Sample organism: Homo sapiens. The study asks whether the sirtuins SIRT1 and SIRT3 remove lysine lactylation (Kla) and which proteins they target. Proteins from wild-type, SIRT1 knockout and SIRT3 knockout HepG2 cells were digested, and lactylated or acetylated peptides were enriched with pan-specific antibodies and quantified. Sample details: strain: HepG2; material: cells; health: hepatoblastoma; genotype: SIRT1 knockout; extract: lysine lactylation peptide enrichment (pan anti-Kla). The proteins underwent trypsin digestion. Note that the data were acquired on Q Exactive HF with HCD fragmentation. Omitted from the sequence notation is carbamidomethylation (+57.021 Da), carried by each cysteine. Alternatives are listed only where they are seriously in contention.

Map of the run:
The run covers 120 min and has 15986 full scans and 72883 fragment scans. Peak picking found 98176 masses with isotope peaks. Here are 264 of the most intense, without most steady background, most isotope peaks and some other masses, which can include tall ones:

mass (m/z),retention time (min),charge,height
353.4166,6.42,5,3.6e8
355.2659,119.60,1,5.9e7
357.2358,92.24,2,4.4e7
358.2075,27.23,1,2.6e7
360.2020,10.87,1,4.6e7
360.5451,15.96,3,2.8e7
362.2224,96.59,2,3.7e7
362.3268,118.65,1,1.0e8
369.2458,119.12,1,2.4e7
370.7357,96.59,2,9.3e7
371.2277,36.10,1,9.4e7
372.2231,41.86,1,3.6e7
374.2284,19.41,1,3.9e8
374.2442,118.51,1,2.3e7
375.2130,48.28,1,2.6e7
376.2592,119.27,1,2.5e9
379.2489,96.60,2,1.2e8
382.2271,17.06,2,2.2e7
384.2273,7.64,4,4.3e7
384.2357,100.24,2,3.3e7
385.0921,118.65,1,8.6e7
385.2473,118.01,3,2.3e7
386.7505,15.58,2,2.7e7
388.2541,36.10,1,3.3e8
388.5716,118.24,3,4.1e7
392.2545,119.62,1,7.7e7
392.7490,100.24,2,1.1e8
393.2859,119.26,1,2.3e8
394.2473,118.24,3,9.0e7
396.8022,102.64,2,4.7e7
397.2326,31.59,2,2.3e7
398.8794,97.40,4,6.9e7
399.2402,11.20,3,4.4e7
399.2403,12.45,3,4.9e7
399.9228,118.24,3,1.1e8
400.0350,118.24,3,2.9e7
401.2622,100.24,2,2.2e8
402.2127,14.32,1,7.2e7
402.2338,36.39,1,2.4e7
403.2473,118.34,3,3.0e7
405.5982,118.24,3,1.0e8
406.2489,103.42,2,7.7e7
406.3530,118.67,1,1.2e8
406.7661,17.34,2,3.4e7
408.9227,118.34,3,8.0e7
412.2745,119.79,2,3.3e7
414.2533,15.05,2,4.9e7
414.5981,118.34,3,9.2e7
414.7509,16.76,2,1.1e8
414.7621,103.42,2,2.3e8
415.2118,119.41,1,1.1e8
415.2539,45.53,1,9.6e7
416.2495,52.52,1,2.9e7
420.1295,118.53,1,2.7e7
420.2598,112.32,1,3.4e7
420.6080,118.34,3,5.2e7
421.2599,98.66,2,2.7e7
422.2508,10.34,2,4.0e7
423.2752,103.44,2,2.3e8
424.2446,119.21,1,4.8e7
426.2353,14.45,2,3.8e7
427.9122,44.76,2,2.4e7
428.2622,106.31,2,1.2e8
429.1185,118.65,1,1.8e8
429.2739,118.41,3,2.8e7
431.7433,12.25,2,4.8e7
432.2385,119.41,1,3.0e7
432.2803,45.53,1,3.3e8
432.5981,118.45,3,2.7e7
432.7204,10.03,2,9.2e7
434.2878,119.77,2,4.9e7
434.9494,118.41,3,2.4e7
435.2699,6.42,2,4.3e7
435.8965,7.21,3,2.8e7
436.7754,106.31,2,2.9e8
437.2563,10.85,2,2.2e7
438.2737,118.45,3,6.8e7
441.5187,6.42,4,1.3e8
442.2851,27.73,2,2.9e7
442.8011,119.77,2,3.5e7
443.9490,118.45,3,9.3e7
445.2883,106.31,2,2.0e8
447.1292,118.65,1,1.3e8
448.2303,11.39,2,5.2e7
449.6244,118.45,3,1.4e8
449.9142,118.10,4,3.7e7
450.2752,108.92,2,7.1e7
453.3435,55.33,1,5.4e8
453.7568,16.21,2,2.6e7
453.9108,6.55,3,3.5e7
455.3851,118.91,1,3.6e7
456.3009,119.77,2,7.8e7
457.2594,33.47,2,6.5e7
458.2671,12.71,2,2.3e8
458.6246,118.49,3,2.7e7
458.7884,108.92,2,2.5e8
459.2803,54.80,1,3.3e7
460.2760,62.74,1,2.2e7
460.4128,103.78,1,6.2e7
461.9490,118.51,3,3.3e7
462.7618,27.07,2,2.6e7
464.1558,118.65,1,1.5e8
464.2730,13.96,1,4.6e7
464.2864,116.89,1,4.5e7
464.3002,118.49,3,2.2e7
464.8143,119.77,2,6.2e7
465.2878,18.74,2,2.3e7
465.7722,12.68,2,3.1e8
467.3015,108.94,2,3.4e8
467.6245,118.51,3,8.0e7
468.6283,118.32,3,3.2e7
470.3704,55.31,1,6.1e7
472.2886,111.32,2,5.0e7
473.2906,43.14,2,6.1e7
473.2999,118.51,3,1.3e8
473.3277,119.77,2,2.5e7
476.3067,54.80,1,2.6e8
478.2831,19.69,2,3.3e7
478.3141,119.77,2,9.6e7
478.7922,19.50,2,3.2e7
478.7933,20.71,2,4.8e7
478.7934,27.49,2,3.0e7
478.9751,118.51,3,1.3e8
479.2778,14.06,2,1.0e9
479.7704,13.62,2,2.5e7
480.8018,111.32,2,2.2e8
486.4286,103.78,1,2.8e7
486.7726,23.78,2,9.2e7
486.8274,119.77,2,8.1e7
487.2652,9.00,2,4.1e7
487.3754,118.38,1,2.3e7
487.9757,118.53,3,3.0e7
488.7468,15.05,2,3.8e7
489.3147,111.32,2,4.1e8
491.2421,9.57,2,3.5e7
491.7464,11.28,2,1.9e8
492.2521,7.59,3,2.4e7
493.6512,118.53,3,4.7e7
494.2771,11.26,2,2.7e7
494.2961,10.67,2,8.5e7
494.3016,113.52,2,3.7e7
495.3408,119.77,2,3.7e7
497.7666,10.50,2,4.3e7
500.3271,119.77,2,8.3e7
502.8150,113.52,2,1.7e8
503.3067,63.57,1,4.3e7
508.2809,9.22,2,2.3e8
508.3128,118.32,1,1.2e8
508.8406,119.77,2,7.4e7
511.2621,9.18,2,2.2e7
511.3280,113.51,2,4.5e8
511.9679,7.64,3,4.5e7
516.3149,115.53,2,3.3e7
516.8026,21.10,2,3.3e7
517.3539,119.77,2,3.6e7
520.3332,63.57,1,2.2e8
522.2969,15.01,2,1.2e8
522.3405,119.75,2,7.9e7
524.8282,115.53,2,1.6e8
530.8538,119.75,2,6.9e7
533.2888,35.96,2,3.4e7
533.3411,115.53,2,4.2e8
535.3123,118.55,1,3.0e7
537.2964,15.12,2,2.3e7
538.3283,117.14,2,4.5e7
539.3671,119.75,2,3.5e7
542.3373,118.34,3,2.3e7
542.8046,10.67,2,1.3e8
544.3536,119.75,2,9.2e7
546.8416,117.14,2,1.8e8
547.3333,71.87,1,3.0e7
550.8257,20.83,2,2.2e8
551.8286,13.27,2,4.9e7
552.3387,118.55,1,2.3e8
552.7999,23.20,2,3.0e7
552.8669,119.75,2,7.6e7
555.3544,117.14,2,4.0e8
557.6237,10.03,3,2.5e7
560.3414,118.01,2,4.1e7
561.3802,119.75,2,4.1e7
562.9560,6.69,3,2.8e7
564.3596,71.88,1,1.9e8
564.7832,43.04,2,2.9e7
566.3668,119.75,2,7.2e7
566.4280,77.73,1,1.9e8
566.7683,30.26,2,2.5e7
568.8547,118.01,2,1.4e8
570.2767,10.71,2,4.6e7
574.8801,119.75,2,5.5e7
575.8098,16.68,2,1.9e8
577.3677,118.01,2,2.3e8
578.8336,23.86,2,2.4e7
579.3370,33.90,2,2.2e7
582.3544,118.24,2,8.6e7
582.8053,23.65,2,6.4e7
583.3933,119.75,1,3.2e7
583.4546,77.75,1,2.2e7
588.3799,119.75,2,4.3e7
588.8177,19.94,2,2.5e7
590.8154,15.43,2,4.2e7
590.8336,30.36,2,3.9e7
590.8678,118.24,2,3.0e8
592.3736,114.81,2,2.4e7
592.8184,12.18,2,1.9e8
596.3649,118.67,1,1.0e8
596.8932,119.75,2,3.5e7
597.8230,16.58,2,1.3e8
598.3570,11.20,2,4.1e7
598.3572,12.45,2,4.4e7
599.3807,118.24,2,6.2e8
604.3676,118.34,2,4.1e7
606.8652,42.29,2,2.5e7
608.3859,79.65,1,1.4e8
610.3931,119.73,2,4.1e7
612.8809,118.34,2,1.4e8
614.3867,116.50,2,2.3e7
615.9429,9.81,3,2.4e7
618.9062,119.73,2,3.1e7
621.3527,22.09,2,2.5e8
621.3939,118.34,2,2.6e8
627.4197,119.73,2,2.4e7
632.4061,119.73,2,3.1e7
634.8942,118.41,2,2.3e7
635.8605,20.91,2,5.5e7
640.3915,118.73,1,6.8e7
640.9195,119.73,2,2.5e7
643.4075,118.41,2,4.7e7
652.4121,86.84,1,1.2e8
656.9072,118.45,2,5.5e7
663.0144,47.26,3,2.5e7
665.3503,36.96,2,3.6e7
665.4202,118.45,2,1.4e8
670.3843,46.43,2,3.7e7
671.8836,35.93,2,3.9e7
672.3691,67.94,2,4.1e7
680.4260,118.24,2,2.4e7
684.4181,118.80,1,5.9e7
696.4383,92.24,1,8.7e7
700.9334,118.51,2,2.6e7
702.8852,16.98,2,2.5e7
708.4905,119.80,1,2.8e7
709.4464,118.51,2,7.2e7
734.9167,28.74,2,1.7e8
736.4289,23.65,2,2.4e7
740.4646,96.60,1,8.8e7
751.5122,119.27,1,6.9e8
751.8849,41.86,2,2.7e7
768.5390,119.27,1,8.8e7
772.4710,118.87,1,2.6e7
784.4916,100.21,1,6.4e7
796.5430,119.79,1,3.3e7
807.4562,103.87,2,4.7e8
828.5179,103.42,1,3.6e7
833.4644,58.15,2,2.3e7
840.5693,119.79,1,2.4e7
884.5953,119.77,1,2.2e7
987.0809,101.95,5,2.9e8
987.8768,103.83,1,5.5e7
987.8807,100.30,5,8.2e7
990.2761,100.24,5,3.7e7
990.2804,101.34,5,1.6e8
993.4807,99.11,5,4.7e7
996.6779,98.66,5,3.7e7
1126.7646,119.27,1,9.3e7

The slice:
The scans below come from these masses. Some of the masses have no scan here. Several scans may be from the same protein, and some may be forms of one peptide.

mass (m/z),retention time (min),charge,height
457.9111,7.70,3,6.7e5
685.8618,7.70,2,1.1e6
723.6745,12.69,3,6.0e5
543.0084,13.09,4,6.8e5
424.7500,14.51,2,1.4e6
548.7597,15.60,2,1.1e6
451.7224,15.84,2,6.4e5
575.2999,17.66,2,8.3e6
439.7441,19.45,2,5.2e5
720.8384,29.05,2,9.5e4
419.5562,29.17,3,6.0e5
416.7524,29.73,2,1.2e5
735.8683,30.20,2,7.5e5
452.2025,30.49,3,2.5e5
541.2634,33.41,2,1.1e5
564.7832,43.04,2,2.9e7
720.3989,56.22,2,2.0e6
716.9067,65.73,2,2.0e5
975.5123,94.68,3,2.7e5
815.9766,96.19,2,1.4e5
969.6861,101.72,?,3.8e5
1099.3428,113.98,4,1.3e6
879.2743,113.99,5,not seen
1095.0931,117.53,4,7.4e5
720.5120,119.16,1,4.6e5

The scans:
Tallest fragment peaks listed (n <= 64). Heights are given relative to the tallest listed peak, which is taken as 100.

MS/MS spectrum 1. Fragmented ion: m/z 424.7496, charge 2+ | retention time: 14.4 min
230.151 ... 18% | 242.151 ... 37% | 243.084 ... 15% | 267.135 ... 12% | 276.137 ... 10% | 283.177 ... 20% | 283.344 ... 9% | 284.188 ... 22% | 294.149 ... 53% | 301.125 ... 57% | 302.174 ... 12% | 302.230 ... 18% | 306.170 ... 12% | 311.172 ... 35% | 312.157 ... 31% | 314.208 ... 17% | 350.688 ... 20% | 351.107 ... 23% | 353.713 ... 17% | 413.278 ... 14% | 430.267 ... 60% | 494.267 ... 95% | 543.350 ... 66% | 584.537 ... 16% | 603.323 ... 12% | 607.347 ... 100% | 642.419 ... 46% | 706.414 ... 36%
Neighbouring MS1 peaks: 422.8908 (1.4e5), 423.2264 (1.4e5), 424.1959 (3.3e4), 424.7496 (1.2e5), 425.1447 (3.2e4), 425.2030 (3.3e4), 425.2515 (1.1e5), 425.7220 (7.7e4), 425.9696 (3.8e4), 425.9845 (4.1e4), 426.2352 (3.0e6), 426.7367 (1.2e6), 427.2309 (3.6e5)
Interpretation: AAVLK[Lactyl]M[Oxidation]K 90%
From: WW domain-binding protein 11 (WBP11, Q9Y2W2)
What each peak is:
230.151  y2-CH4SO
242.151  b3
276.137  y2-H2O
294.149  y2
353.713  y5++
413.278  int VLK[Lactyl]
430.267  y3-CH4SO
494.267  y3
543.350  y4-CH4SO
607.347  y4
642.419  y5-CH4SO
706.414  y5

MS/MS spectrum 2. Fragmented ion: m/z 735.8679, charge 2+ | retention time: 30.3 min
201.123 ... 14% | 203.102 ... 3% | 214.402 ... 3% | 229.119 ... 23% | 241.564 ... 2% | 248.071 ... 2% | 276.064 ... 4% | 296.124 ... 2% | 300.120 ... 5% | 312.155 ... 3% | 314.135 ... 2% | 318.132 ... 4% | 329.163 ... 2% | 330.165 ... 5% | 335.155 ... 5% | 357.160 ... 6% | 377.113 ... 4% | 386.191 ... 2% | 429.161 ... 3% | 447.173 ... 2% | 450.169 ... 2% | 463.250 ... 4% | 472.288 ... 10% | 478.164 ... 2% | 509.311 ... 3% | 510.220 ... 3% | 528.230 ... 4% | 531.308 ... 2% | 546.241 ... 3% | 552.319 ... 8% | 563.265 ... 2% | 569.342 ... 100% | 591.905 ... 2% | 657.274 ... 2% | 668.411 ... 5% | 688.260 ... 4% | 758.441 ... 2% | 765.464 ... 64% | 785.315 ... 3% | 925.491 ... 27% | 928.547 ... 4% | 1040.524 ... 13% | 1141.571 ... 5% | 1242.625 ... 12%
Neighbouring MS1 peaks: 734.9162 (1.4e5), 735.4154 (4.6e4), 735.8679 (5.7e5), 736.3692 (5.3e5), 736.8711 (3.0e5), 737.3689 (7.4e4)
Interpretation: VETTDCPVPPK[Lactyl]R 90%
From: Structural maintenance of chromosomes flexible hinge domain-containing protein 1 (SMCHD1, A6NHR9)
What each peak is:
201.123  a2
203.102  int TT
229.119  b2
248.071  int DC-CO
276.064  int DC
300.120  int TTD-H2O
312.155  b3-H2O
318.132  int TTD
330.165  b3
357.160  int CPV
377.113  int TDC
447.173  int ETTD
463.250  y7++
472.288  y3
478.164  int TTDC
528.230  b5-H2O
546.241  b5
552.319  y4-NH3
569.342  y4
668.411  y5
688.260  b6-H2O
765.464  y6
785.315  b7-H2O
925.491  y7
1040.524  y8
1141.571  y9
1242.625  y10

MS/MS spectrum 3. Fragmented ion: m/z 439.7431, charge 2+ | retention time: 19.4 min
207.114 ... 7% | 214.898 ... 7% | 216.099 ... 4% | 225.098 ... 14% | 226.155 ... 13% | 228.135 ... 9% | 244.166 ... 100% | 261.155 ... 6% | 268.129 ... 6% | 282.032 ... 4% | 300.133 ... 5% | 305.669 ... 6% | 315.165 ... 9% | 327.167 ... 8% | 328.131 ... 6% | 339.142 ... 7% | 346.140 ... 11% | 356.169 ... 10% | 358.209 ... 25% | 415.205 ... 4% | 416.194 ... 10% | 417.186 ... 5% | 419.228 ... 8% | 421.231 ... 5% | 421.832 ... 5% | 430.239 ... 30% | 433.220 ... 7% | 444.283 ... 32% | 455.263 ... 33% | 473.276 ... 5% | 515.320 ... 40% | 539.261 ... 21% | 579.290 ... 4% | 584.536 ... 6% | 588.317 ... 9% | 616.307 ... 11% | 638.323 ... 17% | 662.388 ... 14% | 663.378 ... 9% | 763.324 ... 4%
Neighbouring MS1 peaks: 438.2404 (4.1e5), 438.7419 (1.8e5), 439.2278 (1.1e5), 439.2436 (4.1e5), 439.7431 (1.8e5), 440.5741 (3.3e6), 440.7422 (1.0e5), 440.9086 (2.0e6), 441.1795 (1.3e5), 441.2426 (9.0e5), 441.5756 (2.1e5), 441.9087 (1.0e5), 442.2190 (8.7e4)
Interpretation: QSFAK[Lactyl]PK selected as M+1 90%
From: Twinfilin-1 (TWF1, Q12792)
What each peak is:
216.099  b2
226.155  y2-H2O
244.166  y2
346.140  b3-NH3
416.194  b4-H2O
419.228  int FAK[Lactyl]
430.239  prec-H2O++
444.283  y3
515.320  y4
616.307  b5-H2O
662.388  y5

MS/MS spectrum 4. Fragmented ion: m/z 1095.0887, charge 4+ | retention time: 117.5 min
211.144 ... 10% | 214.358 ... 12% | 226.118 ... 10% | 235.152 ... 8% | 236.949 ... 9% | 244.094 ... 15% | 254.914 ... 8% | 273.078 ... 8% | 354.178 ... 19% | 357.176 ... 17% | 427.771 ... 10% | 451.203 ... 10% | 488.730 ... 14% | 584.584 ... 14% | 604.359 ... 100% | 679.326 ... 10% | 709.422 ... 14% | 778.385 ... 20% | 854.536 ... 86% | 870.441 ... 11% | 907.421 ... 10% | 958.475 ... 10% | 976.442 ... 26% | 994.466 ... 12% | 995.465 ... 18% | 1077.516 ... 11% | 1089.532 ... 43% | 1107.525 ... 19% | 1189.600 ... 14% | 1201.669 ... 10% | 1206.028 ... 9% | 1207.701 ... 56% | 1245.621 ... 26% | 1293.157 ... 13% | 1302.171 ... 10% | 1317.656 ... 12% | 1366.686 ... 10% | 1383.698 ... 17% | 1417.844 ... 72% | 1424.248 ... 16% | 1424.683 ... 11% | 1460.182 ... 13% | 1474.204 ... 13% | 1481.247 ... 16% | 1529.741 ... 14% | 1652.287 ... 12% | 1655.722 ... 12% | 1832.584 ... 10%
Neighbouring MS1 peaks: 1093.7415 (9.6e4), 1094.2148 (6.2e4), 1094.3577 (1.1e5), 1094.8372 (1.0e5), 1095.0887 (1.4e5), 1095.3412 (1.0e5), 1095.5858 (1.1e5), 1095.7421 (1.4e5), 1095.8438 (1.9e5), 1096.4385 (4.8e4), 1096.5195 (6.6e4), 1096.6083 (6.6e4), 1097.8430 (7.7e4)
Interpretation: NAQHVEVESIPLPDMPHAPSNILIQ[Deamidated]DIPLPGAQPPSILK[Lactyl]K 20%; NAQHVEVESIPLPDMPHAPSNILIQDIPLPGAQPPSILK[Lactyl]K selected as M+1 15%
Either deamidation, or the instrument picked a heavier isotope.
From: WW domain-binding protein 11 (WBP11, Q9Y2W2), if the peptide is right
What each peak is for the leading candidate:
211.144  int IP
226.118  int QP
354.178  int PGAQ
427.771  y7++
451.203  b4
488.730  b9-H2O++
604.359  y11++
679.326  b6
709.422  y13++
778.385  b7
854.536  y7
870.441  b16-H2O++
907.421  b8
976.442  b9-H2O
994.466  b9
1089.532  b10-H2O
1107.525  b10
1207.701  y11
1245.621  b23++
1293.157  b24-H2O++
1302.171  b24++
1317.656  b12
1366.686  b25++
1417.844  y13
1529.741  b14

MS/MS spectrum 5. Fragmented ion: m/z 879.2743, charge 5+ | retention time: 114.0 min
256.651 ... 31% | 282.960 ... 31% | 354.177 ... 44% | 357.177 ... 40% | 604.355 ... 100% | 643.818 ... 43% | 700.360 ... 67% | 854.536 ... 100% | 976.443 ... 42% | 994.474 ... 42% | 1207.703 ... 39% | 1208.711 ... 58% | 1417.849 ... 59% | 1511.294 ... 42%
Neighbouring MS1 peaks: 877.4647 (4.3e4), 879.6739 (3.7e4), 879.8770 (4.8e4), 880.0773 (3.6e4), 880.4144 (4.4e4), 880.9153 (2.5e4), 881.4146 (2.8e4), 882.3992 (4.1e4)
Interpretation: NAQHVEVESIPLPDM[Oxidation]PHAPSNILIQDIPLPGAQPPSILK[Lactyl]K 25%; NAQHVEVESIPLPDM[Oxidation]PHAPSNILIQDIPLPGAQPPSILKK[Lactyl] 10%
These differ only in where the modification sits.
From: WW domain-binding protein 11 (WBP11, Q9Y2W2), if the peptide is right
What each peak is for the leading candidate:
354.177  int PGAQ
357.177  int IQD
604.355  y11++
854.536  y7
976.443  b9-H2O
994.474  b9
1207.703  y11
1208.711  y11 13C
1417.849  y13

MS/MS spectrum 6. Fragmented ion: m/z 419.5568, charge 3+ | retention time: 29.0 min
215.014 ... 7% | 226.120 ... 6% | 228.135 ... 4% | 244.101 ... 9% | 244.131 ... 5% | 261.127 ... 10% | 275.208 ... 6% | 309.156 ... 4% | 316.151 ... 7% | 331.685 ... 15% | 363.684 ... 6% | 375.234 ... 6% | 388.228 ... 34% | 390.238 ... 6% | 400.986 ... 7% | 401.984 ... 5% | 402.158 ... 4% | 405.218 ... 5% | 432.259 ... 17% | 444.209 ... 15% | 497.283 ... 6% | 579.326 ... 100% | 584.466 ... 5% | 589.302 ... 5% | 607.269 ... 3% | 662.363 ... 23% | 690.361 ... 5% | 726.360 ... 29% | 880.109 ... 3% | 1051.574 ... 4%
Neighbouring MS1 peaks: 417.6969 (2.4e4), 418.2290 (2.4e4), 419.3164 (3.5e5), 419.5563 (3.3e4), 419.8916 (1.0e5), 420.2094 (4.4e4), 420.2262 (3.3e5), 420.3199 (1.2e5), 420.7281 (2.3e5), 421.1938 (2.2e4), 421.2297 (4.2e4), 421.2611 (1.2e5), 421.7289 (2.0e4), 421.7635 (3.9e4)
Interpretation: K[Lactyl]DQYFLDKK 40%
From: Structural maintenance of chromosomes protein 3 (SMC3, Q9UQE7), if the peptide is right
What each peak is:
275.208  y2
316.151  b2
390.238  y3
444.209  b3
607.269  b4

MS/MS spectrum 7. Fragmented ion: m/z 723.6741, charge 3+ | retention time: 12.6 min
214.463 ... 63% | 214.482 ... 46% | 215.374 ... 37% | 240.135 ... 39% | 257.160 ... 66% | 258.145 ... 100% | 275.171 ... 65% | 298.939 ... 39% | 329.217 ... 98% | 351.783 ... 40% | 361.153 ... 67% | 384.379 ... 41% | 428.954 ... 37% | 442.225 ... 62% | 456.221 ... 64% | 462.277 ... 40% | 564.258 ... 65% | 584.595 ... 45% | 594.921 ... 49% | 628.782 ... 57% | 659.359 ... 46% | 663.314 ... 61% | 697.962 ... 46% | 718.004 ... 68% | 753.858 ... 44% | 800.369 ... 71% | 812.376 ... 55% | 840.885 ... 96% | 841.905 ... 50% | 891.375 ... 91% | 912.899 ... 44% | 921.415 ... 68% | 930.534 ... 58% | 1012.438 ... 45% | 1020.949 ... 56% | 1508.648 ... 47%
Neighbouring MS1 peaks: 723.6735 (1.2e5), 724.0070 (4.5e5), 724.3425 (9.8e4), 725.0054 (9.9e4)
Interpretation: K[Lactyl]KCPSTHSEELHDCIQK 60%; KK[Lactyl]CPSTHSEELHDCIQK 30%
These differ only in where the modification sits.
From: Glutamate--cysteine ligase regulatory subunit (GCLM, P48507)
What each peak is for the leading candidate:
257.160  y2-H2O
258.145  y2-NH3
275.171  y2
329.217  b2
456.221  b7++
564.258  b9++
628.782  b10++
663.314  y5
718.004  prec-NH3+++
753.858  b12++
800.369  y6
840.885  y14++
891.375  b14++

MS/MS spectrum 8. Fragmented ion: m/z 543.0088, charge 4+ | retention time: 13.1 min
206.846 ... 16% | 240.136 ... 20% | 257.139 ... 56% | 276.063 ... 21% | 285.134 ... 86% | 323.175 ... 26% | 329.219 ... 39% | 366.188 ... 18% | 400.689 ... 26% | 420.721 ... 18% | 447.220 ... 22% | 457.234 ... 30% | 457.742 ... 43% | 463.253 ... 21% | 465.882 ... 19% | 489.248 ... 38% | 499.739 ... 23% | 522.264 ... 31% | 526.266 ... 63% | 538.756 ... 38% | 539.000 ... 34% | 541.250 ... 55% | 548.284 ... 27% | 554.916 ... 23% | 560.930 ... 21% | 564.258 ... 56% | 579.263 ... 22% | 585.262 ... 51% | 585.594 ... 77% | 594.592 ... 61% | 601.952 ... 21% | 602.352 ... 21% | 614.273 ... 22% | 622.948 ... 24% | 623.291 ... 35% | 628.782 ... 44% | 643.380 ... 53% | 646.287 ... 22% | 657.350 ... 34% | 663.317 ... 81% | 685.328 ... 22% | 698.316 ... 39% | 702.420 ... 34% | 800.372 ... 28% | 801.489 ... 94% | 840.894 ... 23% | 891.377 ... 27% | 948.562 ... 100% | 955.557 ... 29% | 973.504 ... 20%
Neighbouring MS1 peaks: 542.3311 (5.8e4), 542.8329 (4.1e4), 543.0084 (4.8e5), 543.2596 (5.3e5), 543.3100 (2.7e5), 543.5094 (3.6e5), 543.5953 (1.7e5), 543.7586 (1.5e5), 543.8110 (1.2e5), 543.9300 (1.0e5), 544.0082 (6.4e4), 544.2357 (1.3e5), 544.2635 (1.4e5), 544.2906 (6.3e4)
Interpretation: K[Lactyl]KCPSTHSEELHDCIQK 45%; KK[Lactyl]CPSTHSEELHDCIQK 40%
These differ only in where the modification sits.
From: Glutamate--cysteine ligase regulatory subunit (GCLM, P48507)
What each peak is for the leading candidate:
276.063  int DC
329.219  b2
400.689  y6++
447.220  b7-H2O++
457.234  y7++
465.882  y11+++
489.248  b3
499.739  b8++
538.756  prec-NH3++++
541.250  b13+++
548.284  y4
560.930  y14+++
564.258  b9++
594.592  b14+++
614.273  y15+++
628.782  b10++
646.287  y5-NH3
663.317  y5
685.328  b11++
698.316  y11++
800.372  y6
840.894  y14++
891.377  b14++

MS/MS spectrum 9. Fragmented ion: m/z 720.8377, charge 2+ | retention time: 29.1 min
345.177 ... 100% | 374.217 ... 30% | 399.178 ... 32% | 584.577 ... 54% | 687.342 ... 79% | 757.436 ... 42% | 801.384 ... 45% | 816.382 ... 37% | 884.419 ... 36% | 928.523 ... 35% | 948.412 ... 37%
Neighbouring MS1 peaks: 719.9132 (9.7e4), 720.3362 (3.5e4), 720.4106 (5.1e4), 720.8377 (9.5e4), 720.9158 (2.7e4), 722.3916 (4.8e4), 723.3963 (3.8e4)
Interpretation: SGK[Lactyl]FM[Oxidation]NPTDQAR selected as M+1 40%
From: WW domain-binding protein 11 (WBP11, Q9Y2W2), if the peptide is right
What each peak is:
345.177  b3
374.217  y3
687.342  y6
801.384  y7
884.419  y8-CH4SO

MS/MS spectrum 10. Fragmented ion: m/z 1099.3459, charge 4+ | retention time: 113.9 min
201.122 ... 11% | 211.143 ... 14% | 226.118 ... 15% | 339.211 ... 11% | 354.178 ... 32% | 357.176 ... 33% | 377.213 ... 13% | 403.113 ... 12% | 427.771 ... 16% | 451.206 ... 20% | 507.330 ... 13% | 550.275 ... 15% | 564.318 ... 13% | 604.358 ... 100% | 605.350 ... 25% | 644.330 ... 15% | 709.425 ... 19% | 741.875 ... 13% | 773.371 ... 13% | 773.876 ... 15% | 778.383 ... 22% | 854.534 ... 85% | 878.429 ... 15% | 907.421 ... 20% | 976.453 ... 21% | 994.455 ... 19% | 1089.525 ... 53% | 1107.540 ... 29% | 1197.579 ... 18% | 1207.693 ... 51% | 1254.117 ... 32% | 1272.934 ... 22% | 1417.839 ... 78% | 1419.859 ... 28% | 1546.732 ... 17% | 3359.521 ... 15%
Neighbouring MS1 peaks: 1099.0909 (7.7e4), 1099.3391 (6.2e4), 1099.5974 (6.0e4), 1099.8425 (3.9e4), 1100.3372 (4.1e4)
Interpretation: NAQHVEVESIPLPDM[Oxidation]PHAPSN[Deamidated]ILIQDIPLPGAQPPSILK[Lactyl]K selected as M+1 25%; NAQHVEVESIPLPDM[Oxidation]PHAPSNILIQDIPLPGAQPPSILK[Lactyl]K selected as M+2 10%
Either deamidation, or the instrument picked a heavier isotope.
From: WW domain-binding protein 11 (WBP11, Q9Y2W2), if the peptide is right
What each peak is for the leading candidate:
201.122  int SI
211.143  int IP
226.118  int QP
354.178  int PGAQ
357.176  int IQD
427.771  y7++
451.206  b4
550.275  b5
564.318  int PLPGAQ
604.358  y11++
709.425  y13++
778.383  b7
854.534  y7
878.429  b16-H2O++
907.421  b8
976.453  b9-H2O
994.455  b9
1089.525  b10-H2O
1107.540  b10
1197.579  b22++
1207.693  y11
1254.117  b23++
1417.839  y13

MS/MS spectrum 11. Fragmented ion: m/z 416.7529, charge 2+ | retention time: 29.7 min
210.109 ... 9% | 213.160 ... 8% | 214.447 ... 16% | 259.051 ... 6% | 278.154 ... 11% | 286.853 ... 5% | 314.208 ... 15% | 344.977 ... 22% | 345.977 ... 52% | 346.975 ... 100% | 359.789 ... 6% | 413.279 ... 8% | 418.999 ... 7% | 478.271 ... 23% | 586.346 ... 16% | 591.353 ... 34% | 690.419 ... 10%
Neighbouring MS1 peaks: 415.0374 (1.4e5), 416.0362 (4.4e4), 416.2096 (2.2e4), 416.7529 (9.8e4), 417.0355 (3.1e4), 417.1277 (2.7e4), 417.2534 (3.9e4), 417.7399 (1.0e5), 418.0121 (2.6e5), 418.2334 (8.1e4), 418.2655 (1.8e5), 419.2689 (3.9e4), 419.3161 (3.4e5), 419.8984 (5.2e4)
Relative to scan 1, the neutral mass is about 15.99 Da lighter. Shifted by that mass: scan 1's y2 to 278.154, y3 to 478.271, y4 to 591.353, y5 to 690.419.
Interpretation: AAVLK[Lactyl]MK 75%
From: WW domain-binding protein 11 (WBP11, Q9Y2W2), if the peptide is right
What each peak is:
278.154  y2
413.279  int VLK[Lactyl]
478.271  y3
591.353  y4
690.419  y5

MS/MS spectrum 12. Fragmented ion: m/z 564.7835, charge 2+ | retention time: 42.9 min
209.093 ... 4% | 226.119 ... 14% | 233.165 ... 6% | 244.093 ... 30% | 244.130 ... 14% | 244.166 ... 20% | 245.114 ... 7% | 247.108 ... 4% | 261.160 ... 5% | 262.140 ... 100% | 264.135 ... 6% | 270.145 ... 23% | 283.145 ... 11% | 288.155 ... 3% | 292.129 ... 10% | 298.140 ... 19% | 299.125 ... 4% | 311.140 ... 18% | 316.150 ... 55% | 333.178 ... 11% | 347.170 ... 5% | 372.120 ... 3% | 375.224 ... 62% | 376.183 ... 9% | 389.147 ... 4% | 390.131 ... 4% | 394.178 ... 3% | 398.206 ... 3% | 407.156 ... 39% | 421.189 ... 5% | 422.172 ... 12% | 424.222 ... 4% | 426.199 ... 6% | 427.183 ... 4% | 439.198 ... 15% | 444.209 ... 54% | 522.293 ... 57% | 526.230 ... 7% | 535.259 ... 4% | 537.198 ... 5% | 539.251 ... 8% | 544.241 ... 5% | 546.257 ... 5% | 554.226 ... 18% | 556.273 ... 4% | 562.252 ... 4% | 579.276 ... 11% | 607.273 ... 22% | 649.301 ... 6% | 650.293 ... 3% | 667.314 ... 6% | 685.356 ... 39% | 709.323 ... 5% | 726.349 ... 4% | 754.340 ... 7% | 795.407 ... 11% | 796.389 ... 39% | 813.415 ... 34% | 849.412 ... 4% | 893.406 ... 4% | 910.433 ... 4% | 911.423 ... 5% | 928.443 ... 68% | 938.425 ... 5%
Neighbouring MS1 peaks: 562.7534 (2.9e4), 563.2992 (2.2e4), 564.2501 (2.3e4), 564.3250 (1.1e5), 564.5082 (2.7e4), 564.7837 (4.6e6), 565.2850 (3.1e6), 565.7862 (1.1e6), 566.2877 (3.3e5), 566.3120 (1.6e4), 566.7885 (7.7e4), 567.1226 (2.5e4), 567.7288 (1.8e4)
Interpretation: K[Lactyl]DQYFLDK 75%
From: Structural maintenance of chromosomes protein 3 (SMC3, Q9UQE7), if the peptide is right
What each peak is:
233.165  int FL-CO
244.093  int DQ
244.130  y2-H2O
245.114  y2-NH3
261.160  int FL
262.140  y2
264.135  int QY-CO
283.145  int YF-CO
288.155  a2
292.129  int QY
298.140  b2-H2O
299.125  b2-NH3
311.140  int YF
316.150  b2
375.224  y3
398.206  y6-H2O++
407.156  int DQY
424.222  int YFL
426.199  b3-H2O
427.183  b3-NH3
439.198  int QYF
444.209  b3
522.293  y4
539.251  int YFLD
554.226  int DQYF
556.273  prec-NH3++
579.276  a4
607.273  b4
685.356  y5
726.349  a5
754.340  b5
795.407  y6-H2O
796.389  y6-NH3
813.415  y6
849.412  b6-H2O
910.433  y7-H2O
911.423  y7-NH3
928.443  y7

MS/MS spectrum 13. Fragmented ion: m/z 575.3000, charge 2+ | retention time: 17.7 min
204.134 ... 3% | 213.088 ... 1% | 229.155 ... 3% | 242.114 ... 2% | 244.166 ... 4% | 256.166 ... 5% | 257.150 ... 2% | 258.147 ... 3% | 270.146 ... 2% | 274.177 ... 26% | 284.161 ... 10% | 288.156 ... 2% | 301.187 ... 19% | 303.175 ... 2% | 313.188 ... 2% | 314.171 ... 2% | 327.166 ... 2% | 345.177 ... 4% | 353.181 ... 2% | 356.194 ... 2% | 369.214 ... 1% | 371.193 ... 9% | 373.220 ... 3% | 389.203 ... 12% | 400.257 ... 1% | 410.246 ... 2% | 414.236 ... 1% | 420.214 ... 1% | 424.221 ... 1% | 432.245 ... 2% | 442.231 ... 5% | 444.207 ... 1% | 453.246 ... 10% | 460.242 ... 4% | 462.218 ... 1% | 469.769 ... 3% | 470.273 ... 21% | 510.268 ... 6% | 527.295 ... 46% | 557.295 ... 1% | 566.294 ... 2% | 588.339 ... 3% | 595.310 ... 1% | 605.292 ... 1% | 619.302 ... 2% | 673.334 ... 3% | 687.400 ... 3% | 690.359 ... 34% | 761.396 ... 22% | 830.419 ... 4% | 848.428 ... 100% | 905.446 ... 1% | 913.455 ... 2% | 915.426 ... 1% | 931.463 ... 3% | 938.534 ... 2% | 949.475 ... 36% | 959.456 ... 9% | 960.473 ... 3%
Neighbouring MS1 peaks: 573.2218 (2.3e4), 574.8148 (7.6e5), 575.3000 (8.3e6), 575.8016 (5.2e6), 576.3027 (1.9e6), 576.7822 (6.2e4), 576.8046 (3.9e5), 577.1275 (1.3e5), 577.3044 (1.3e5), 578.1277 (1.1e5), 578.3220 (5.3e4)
Interpretation: K[Lactyl]TSAYGPPTR 75%
From: WW domain-binding protein 11 (WBP11, Q9Y2W2), if the peptide is right
What each peak is:
274.177  a2
284.161  b2-H2O
353.181  int GPPT
356.194  y3-NH3
371.193  b3-H2O
373.220  y3
389.203  b3
432.245  a4
442.231  b4-H2O
453.246  y4-NH3
460.242  b4
470.273  y4
510.268  y5-NH3
527.295  y5
566.294  prec-H2O++
605.292  b5-H2O
673.334  y6-NH3
690.359  y6
761.396  y7
830.419  y8-H2O
848.428  y8
931.463  y9-H2O
949.475  y9

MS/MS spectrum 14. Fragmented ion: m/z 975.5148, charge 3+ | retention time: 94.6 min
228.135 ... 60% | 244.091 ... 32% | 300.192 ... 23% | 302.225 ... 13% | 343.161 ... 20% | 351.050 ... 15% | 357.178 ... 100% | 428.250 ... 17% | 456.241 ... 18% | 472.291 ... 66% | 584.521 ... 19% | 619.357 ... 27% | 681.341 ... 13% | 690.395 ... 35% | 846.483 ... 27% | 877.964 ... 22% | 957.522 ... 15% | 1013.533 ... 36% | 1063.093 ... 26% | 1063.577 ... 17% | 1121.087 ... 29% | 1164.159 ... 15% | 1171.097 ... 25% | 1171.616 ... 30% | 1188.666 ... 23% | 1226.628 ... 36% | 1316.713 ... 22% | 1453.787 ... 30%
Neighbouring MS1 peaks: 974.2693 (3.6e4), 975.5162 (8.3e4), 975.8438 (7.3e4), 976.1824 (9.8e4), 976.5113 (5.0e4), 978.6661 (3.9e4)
Interpretation: INEVQTDVGVDTK[Lactyl]HQTLQGVAFPISR 75%
From: Twinfilin-1 (TWF1, Q12792), if the peptide is right
What each peak is:
228.135  b2
244.091  int NE
343.161  int NEV
357.178  b3
428.250  a4
456.241  b4
472.291  y4
619.357  y5
690.395  y6
846.483  y8
877.964  y15++
957.522  y9-NH3
1013.533  y18++
1063.093  y19++
1171.097  y21++
1188.666  y11
1226.628  y22-NH3++
1316.713  y12
1453.787  y13

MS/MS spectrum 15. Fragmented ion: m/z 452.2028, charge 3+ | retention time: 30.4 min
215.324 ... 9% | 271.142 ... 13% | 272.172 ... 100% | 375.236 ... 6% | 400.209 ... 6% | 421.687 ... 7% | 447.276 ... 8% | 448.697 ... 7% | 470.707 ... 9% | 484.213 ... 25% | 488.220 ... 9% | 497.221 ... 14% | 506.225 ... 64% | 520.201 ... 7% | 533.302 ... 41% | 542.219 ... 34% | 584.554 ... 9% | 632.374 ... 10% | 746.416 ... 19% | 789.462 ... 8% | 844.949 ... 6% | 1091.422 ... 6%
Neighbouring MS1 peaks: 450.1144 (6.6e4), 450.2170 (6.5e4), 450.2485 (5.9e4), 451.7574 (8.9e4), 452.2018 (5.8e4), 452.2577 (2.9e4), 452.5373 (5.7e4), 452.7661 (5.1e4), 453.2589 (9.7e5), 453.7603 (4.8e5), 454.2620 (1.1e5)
Interpretation: no reliable match

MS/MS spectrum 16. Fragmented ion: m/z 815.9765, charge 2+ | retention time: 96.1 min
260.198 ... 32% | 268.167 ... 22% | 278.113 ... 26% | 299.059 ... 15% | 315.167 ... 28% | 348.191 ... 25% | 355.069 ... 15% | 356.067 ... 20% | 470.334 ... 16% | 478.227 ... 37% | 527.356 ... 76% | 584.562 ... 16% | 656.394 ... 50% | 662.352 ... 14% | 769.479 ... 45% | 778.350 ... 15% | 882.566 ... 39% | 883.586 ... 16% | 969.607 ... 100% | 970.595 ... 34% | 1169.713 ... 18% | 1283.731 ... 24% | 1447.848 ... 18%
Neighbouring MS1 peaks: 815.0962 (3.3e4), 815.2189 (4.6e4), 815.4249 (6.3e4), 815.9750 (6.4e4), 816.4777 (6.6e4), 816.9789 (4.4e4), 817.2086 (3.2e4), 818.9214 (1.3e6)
Interpretation: AIYNK[Lactyl]SIIEGPIIK 90%
From: Structural maintenance of chromosomes flexible hinge domain-containing protein 1 (SMCHD1, A6NHR9)
What each peak is:
260.198  y2
268.167  int GPI
278.113  int YN
315.167  int NK[Lactyl]
348.191  b3
470.334  y4
478.227  int YNK[Lactyl]
527.356  y5
656.394  y6
662.352  b5
769.479  y7
882.566  y8
969.607  y9
1169.713  y10

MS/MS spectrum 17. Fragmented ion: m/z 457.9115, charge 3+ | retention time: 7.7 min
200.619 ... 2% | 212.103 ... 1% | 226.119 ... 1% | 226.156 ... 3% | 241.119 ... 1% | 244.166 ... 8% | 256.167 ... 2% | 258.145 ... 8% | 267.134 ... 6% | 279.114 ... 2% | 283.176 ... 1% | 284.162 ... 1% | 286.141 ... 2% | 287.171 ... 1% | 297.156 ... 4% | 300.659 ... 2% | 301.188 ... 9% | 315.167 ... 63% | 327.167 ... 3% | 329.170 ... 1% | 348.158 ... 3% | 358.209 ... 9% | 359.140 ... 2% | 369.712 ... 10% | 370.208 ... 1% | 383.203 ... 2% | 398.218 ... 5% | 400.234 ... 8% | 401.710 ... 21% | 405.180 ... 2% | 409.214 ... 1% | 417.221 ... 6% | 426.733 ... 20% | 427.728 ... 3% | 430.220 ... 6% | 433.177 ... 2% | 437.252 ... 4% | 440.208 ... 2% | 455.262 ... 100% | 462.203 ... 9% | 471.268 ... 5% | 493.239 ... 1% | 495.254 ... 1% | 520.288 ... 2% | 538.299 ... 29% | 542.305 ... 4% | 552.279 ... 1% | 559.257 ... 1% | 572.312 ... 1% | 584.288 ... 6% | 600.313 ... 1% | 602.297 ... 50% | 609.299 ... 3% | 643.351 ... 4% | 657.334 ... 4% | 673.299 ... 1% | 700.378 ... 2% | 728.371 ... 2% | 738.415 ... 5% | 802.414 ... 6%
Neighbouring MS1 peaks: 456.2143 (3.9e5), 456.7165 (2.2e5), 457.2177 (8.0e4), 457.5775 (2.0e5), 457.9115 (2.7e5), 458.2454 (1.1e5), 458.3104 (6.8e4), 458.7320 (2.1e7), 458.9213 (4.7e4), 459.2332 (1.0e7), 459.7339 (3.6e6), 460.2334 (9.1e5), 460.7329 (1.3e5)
Interpretation: RENK[Lactyl]GATAAPQR selected as M+1 40%
From: WW domain-binding protein 11 (WBP11, Q9Y2W2), if the peptide is right
What each peak is:
200.619  y3++
300.659  b4++
329.170  b5++
383.203  y3-NH3
400.234  y3
471.268  y4
542.305  y5
572.312  a4
600.313  b4
643.351  y6
657.334  b5
700.378  a6
728.371  b6

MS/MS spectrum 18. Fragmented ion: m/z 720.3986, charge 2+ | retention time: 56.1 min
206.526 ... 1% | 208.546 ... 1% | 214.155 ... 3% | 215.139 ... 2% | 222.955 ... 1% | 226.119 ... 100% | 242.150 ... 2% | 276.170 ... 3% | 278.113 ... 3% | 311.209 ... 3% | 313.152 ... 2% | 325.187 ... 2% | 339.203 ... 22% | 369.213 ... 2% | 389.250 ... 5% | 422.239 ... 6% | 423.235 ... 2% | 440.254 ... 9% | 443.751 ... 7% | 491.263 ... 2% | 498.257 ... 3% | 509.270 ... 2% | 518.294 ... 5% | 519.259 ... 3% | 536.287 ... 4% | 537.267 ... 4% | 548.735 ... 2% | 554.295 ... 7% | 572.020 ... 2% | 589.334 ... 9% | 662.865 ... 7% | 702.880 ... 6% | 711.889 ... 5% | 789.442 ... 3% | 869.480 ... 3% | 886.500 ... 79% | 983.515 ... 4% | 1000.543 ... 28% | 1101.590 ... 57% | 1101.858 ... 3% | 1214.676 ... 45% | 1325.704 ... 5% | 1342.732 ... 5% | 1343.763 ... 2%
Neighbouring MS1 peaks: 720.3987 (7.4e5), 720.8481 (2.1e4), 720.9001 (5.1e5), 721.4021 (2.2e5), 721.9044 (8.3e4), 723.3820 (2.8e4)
Interpretation: PQITNPK[Lactyl]AEITR 90%
From: WW domain-binding protein 11 (WBP11, Q9Y2W2)
What each peak is:
214.155  int QI-CO
215.139  int IT
226.119  b2
242.150  int QI
276.170  y2
311.209  a3
313.152  int TNP
339.203  b3
369.213  int PK[Lactyl]A
389.250  y3
422.239  b4-H2O
440.254  b4
443.751  y7++
498.257  int PK[Lactyl]AE
518.294  y4
536.287  b5-H2O
537.267  b5-NH3
554.295  b5
589.334  y5
662.865  y11-H2O++
711.889  prec-NH3++
789.442  y6
869.480  y7-NH3
886.500  y7
983.515  y8-NH3
1000.543  y8
1101.590  y9
1214.676  y10
1325.704  y11-NH3
1342.732  y11

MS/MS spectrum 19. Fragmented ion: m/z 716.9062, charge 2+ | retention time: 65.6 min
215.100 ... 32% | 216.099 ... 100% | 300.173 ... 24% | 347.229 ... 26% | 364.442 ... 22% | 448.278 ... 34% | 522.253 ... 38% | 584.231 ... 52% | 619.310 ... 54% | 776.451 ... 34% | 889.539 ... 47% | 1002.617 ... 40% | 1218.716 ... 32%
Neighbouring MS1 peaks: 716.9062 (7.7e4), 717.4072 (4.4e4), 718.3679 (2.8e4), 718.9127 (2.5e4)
Interpretation: SQSQLLNTLTK[Lactyl]K 70%
From: U3 small nucleolar RNA-associated protein 25 homolog (UTP25, Q68CQ4), if the peptide is right
What each peak is:
216.099  b2
347.229  y2
448.278  y3
776.451  y6
889.539  y7
1002.617  y8

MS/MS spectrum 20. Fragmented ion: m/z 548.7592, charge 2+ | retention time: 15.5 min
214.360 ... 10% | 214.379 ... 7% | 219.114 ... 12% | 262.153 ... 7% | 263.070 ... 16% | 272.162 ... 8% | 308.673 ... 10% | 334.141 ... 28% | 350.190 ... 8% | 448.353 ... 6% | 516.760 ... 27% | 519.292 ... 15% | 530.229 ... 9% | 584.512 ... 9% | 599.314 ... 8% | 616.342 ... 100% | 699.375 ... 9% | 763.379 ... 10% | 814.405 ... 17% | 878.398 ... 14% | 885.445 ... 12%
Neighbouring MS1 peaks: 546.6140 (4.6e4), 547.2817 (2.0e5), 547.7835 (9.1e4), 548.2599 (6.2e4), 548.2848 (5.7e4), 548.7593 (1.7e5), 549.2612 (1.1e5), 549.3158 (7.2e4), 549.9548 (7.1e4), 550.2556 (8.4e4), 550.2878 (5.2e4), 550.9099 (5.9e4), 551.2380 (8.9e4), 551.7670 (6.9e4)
Interpretation: FADM[Oxidation]PGK[Lactyl]SR 75%
From: WW domain-binding protein 11 (WBP11, Q9Y2W2), if the peptide is right
What each peak is:
219.114  b2
262.153  y2
263.070  int DM[Oxidation]
308.673  y5++
334.141  b3
516.760  prec-CH4SO++
519.292  y4
599.314  y5-NH3
616.342  y5
763.379  y6
814.405  y7-CH4SO
878.398  y7
885.445  y8-CH4SO

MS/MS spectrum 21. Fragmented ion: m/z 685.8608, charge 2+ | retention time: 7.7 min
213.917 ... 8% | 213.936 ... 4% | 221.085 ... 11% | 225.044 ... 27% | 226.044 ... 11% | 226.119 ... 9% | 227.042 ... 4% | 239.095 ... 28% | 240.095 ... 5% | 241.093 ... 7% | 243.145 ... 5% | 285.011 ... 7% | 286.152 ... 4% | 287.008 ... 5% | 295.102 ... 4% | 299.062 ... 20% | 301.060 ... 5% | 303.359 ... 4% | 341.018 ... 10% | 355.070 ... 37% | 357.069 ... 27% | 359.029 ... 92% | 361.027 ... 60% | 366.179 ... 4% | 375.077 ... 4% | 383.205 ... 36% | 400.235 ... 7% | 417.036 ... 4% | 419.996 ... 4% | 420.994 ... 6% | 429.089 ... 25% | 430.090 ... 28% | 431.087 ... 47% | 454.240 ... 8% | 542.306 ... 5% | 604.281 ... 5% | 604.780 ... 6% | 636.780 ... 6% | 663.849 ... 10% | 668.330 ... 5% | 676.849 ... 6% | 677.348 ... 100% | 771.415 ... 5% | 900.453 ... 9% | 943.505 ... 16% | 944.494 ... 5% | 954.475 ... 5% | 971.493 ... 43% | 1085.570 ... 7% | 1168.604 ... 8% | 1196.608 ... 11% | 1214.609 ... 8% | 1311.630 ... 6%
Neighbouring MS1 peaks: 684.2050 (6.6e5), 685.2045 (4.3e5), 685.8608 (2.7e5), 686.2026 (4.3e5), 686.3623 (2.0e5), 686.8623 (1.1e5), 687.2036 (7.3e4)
Interpretation: RENK[Lactyl]GATAAPQR 65%
From: WW domain-binding protein 11 (WBP11, Q9Y2W2), if the peptide is right
What each peak is:
286.152  b2
383.205  y3-NH3
400.235  y3
454.240  y4-NH3
542.306  y5
676.849  prec-H2O++
677.348  prec-NH3++
771.415  y8
900.453  b8
954.475  b9-NH3
971.493  b9
1085.570  y10
1168.604  a11
1196.608  b11
1214.609  y11

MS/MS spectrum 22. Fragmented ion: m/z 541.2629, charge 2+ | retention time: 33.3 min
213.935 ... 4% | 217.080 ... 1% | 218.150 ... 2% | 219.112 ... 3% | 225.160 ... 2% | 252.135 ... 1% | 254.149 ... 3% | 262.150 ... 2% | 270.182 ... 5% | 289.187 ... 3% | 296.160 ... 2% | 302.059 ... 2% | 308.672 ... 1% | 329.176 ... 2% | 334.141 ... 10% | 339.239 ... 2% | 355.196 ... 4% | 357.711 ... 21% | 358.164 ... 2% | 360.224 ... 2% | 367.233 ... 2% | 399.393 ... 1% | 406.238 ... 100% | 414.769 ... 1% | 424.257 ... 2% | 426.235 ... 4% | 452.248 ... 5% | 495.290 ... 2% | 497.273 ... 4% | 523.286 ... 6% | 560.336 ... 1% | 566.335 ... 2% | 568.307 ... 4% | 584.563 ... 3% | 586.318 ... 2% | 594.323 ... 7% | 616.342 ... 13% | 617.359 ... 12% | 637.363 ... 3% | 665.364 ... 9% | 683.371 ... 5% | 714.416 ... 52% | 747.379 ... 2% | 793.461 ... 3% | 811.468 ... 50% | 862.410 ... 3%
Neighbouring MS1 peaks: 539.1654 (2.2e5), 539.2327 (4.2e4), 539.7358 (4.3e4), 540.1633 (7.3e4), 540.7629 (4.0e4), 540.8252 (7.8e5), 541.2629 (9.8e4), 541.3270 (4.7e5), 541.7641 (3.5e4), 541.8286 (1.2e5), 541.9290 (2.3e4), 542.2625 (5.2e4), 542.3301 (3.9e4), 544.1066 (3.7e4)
Interpretation: FADMPGK[Lactyl]SR selected as M+1 40%
From: WW domain-binding protein 11 (WBP11, Q9Y2W2), if the peptide is right
What each peak is:
219.112  b2
262.150  y2
308.672  y5++
334.141  b3
616.342  y5
747.379  y6
862.410  y7

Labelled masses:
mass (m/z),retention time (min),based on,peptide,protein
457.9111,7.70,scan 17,RENK[Lactyl]GATAAPQR selected as M+1 (only a guess),"WBP11, if the peptide is right"
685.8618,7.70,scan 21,RENK[Lactyl]GATAAPQR (uncertain),"WBP11, if the peptide is right"
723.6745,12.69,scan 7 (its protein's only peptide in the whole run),K[Lactyl]KCPSTHSEELHDCIQK (site uncertain),GCLM (rests on one peptide)
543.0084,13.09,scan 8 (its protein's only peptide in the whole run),K[Lactyl]KCPSTHSEELHDCIQK (site uncertain),GCLM (rests on one peptide)
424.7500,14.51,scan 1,AAVLK[Lactyl]M[Oxidation]K,WBP11
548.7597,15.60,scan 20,FADM[Oxidation]PGK[Lactyl]SR (uncertain),"WBP11, if the peptide is right"
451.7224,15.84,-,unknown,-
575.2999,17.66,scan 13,K[Lactyl]TSAYGPPTR (uncertain),"WBP11, if the peptide is right"
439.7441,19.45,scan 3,QSFAK[Lactyl]PK selected as M+1,TWF1
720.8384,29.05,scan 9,SGK[Lactyl]FM[Oxidation]NPTDQAR selected as M+1 (only a guess),"WBP11, if the peptide is right"
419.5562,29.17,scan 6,K[Lactyl]DQYFLDKK (only a guess),"SMC3, if the peptide is right"
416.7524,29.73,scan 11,AAVLK[Lactyl]MK (uncertain),"WBP11, if the peptide is right"
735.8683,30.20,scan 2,VETTDCPVPPK[Lactyl]R,SMCHD1
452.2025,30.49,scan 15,unknown,-
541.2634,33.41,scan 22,FADMPGK[Lactyl]SR selected as M+1 (only a guess),"WBP11, if the peptide is right"
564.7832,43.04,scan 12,K[Lactyl]DQYFLDK (uncertain),"SMC3, if the peptide is right"
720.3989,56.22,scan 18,PQITNPK[Lactyl]AEITR,WBP11
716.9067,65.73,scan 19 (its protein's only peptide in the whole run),SQSQLLNTLTK[Lactyl]K (uncertain),"UTP25, if the peptide is right (rests on one peptide)"
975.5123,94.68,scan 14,INEVQTDVGVDTK[Lactyl]HQTLQGVAFPISR (uncertain),"TWF1, if the peptide is right"
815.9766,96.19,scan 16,AIYNK[Lactyl]SIIEGPIIK,SMCHD1
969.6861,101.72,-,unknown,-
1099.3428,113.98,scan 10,NAQHVEVESIPLPDM[Oxidation]PHAPSN[Deamidated]ILIQDIPLPGAQPPSILK[Lactyl]K selected as M+1 (only a guess),"WBP11, if the peptide is right"
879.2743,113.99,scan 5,NAQHVEVESIPLPDM[Oxidation]PHAPSNILIQDIPLPGAQPPSILK[Lactyl]K (only a guess),"WBP11, if the peptide is right"
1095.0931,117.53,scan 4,NAQHVEVESIPLPDMPHAPSNILIQ[Deamidated]DIPLPGAQPPSILK[Lactyl]K (only a guess),"WBP11, if the peptide is right"
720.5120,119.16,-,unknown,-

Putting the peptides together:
- Scans 1 and 18: 2 peptides of WW domain-binding protein 11 (WBP11, Q9Y2W2). These scans cover residues 42-48 and 566-577 of its 641 residues. Scans 4, 5, 9, 10, 11, 13, 17, 20, 21 and 22 may belong here too.
- Scans 2 and 16: 2 peptides of Structural maintenance of chromosomes flexible hinge domain-containing protein 1 (SMCHD1, A6NHR9). These scans cover residues 1345-1358 and 1977-1988 of its 2005 residues.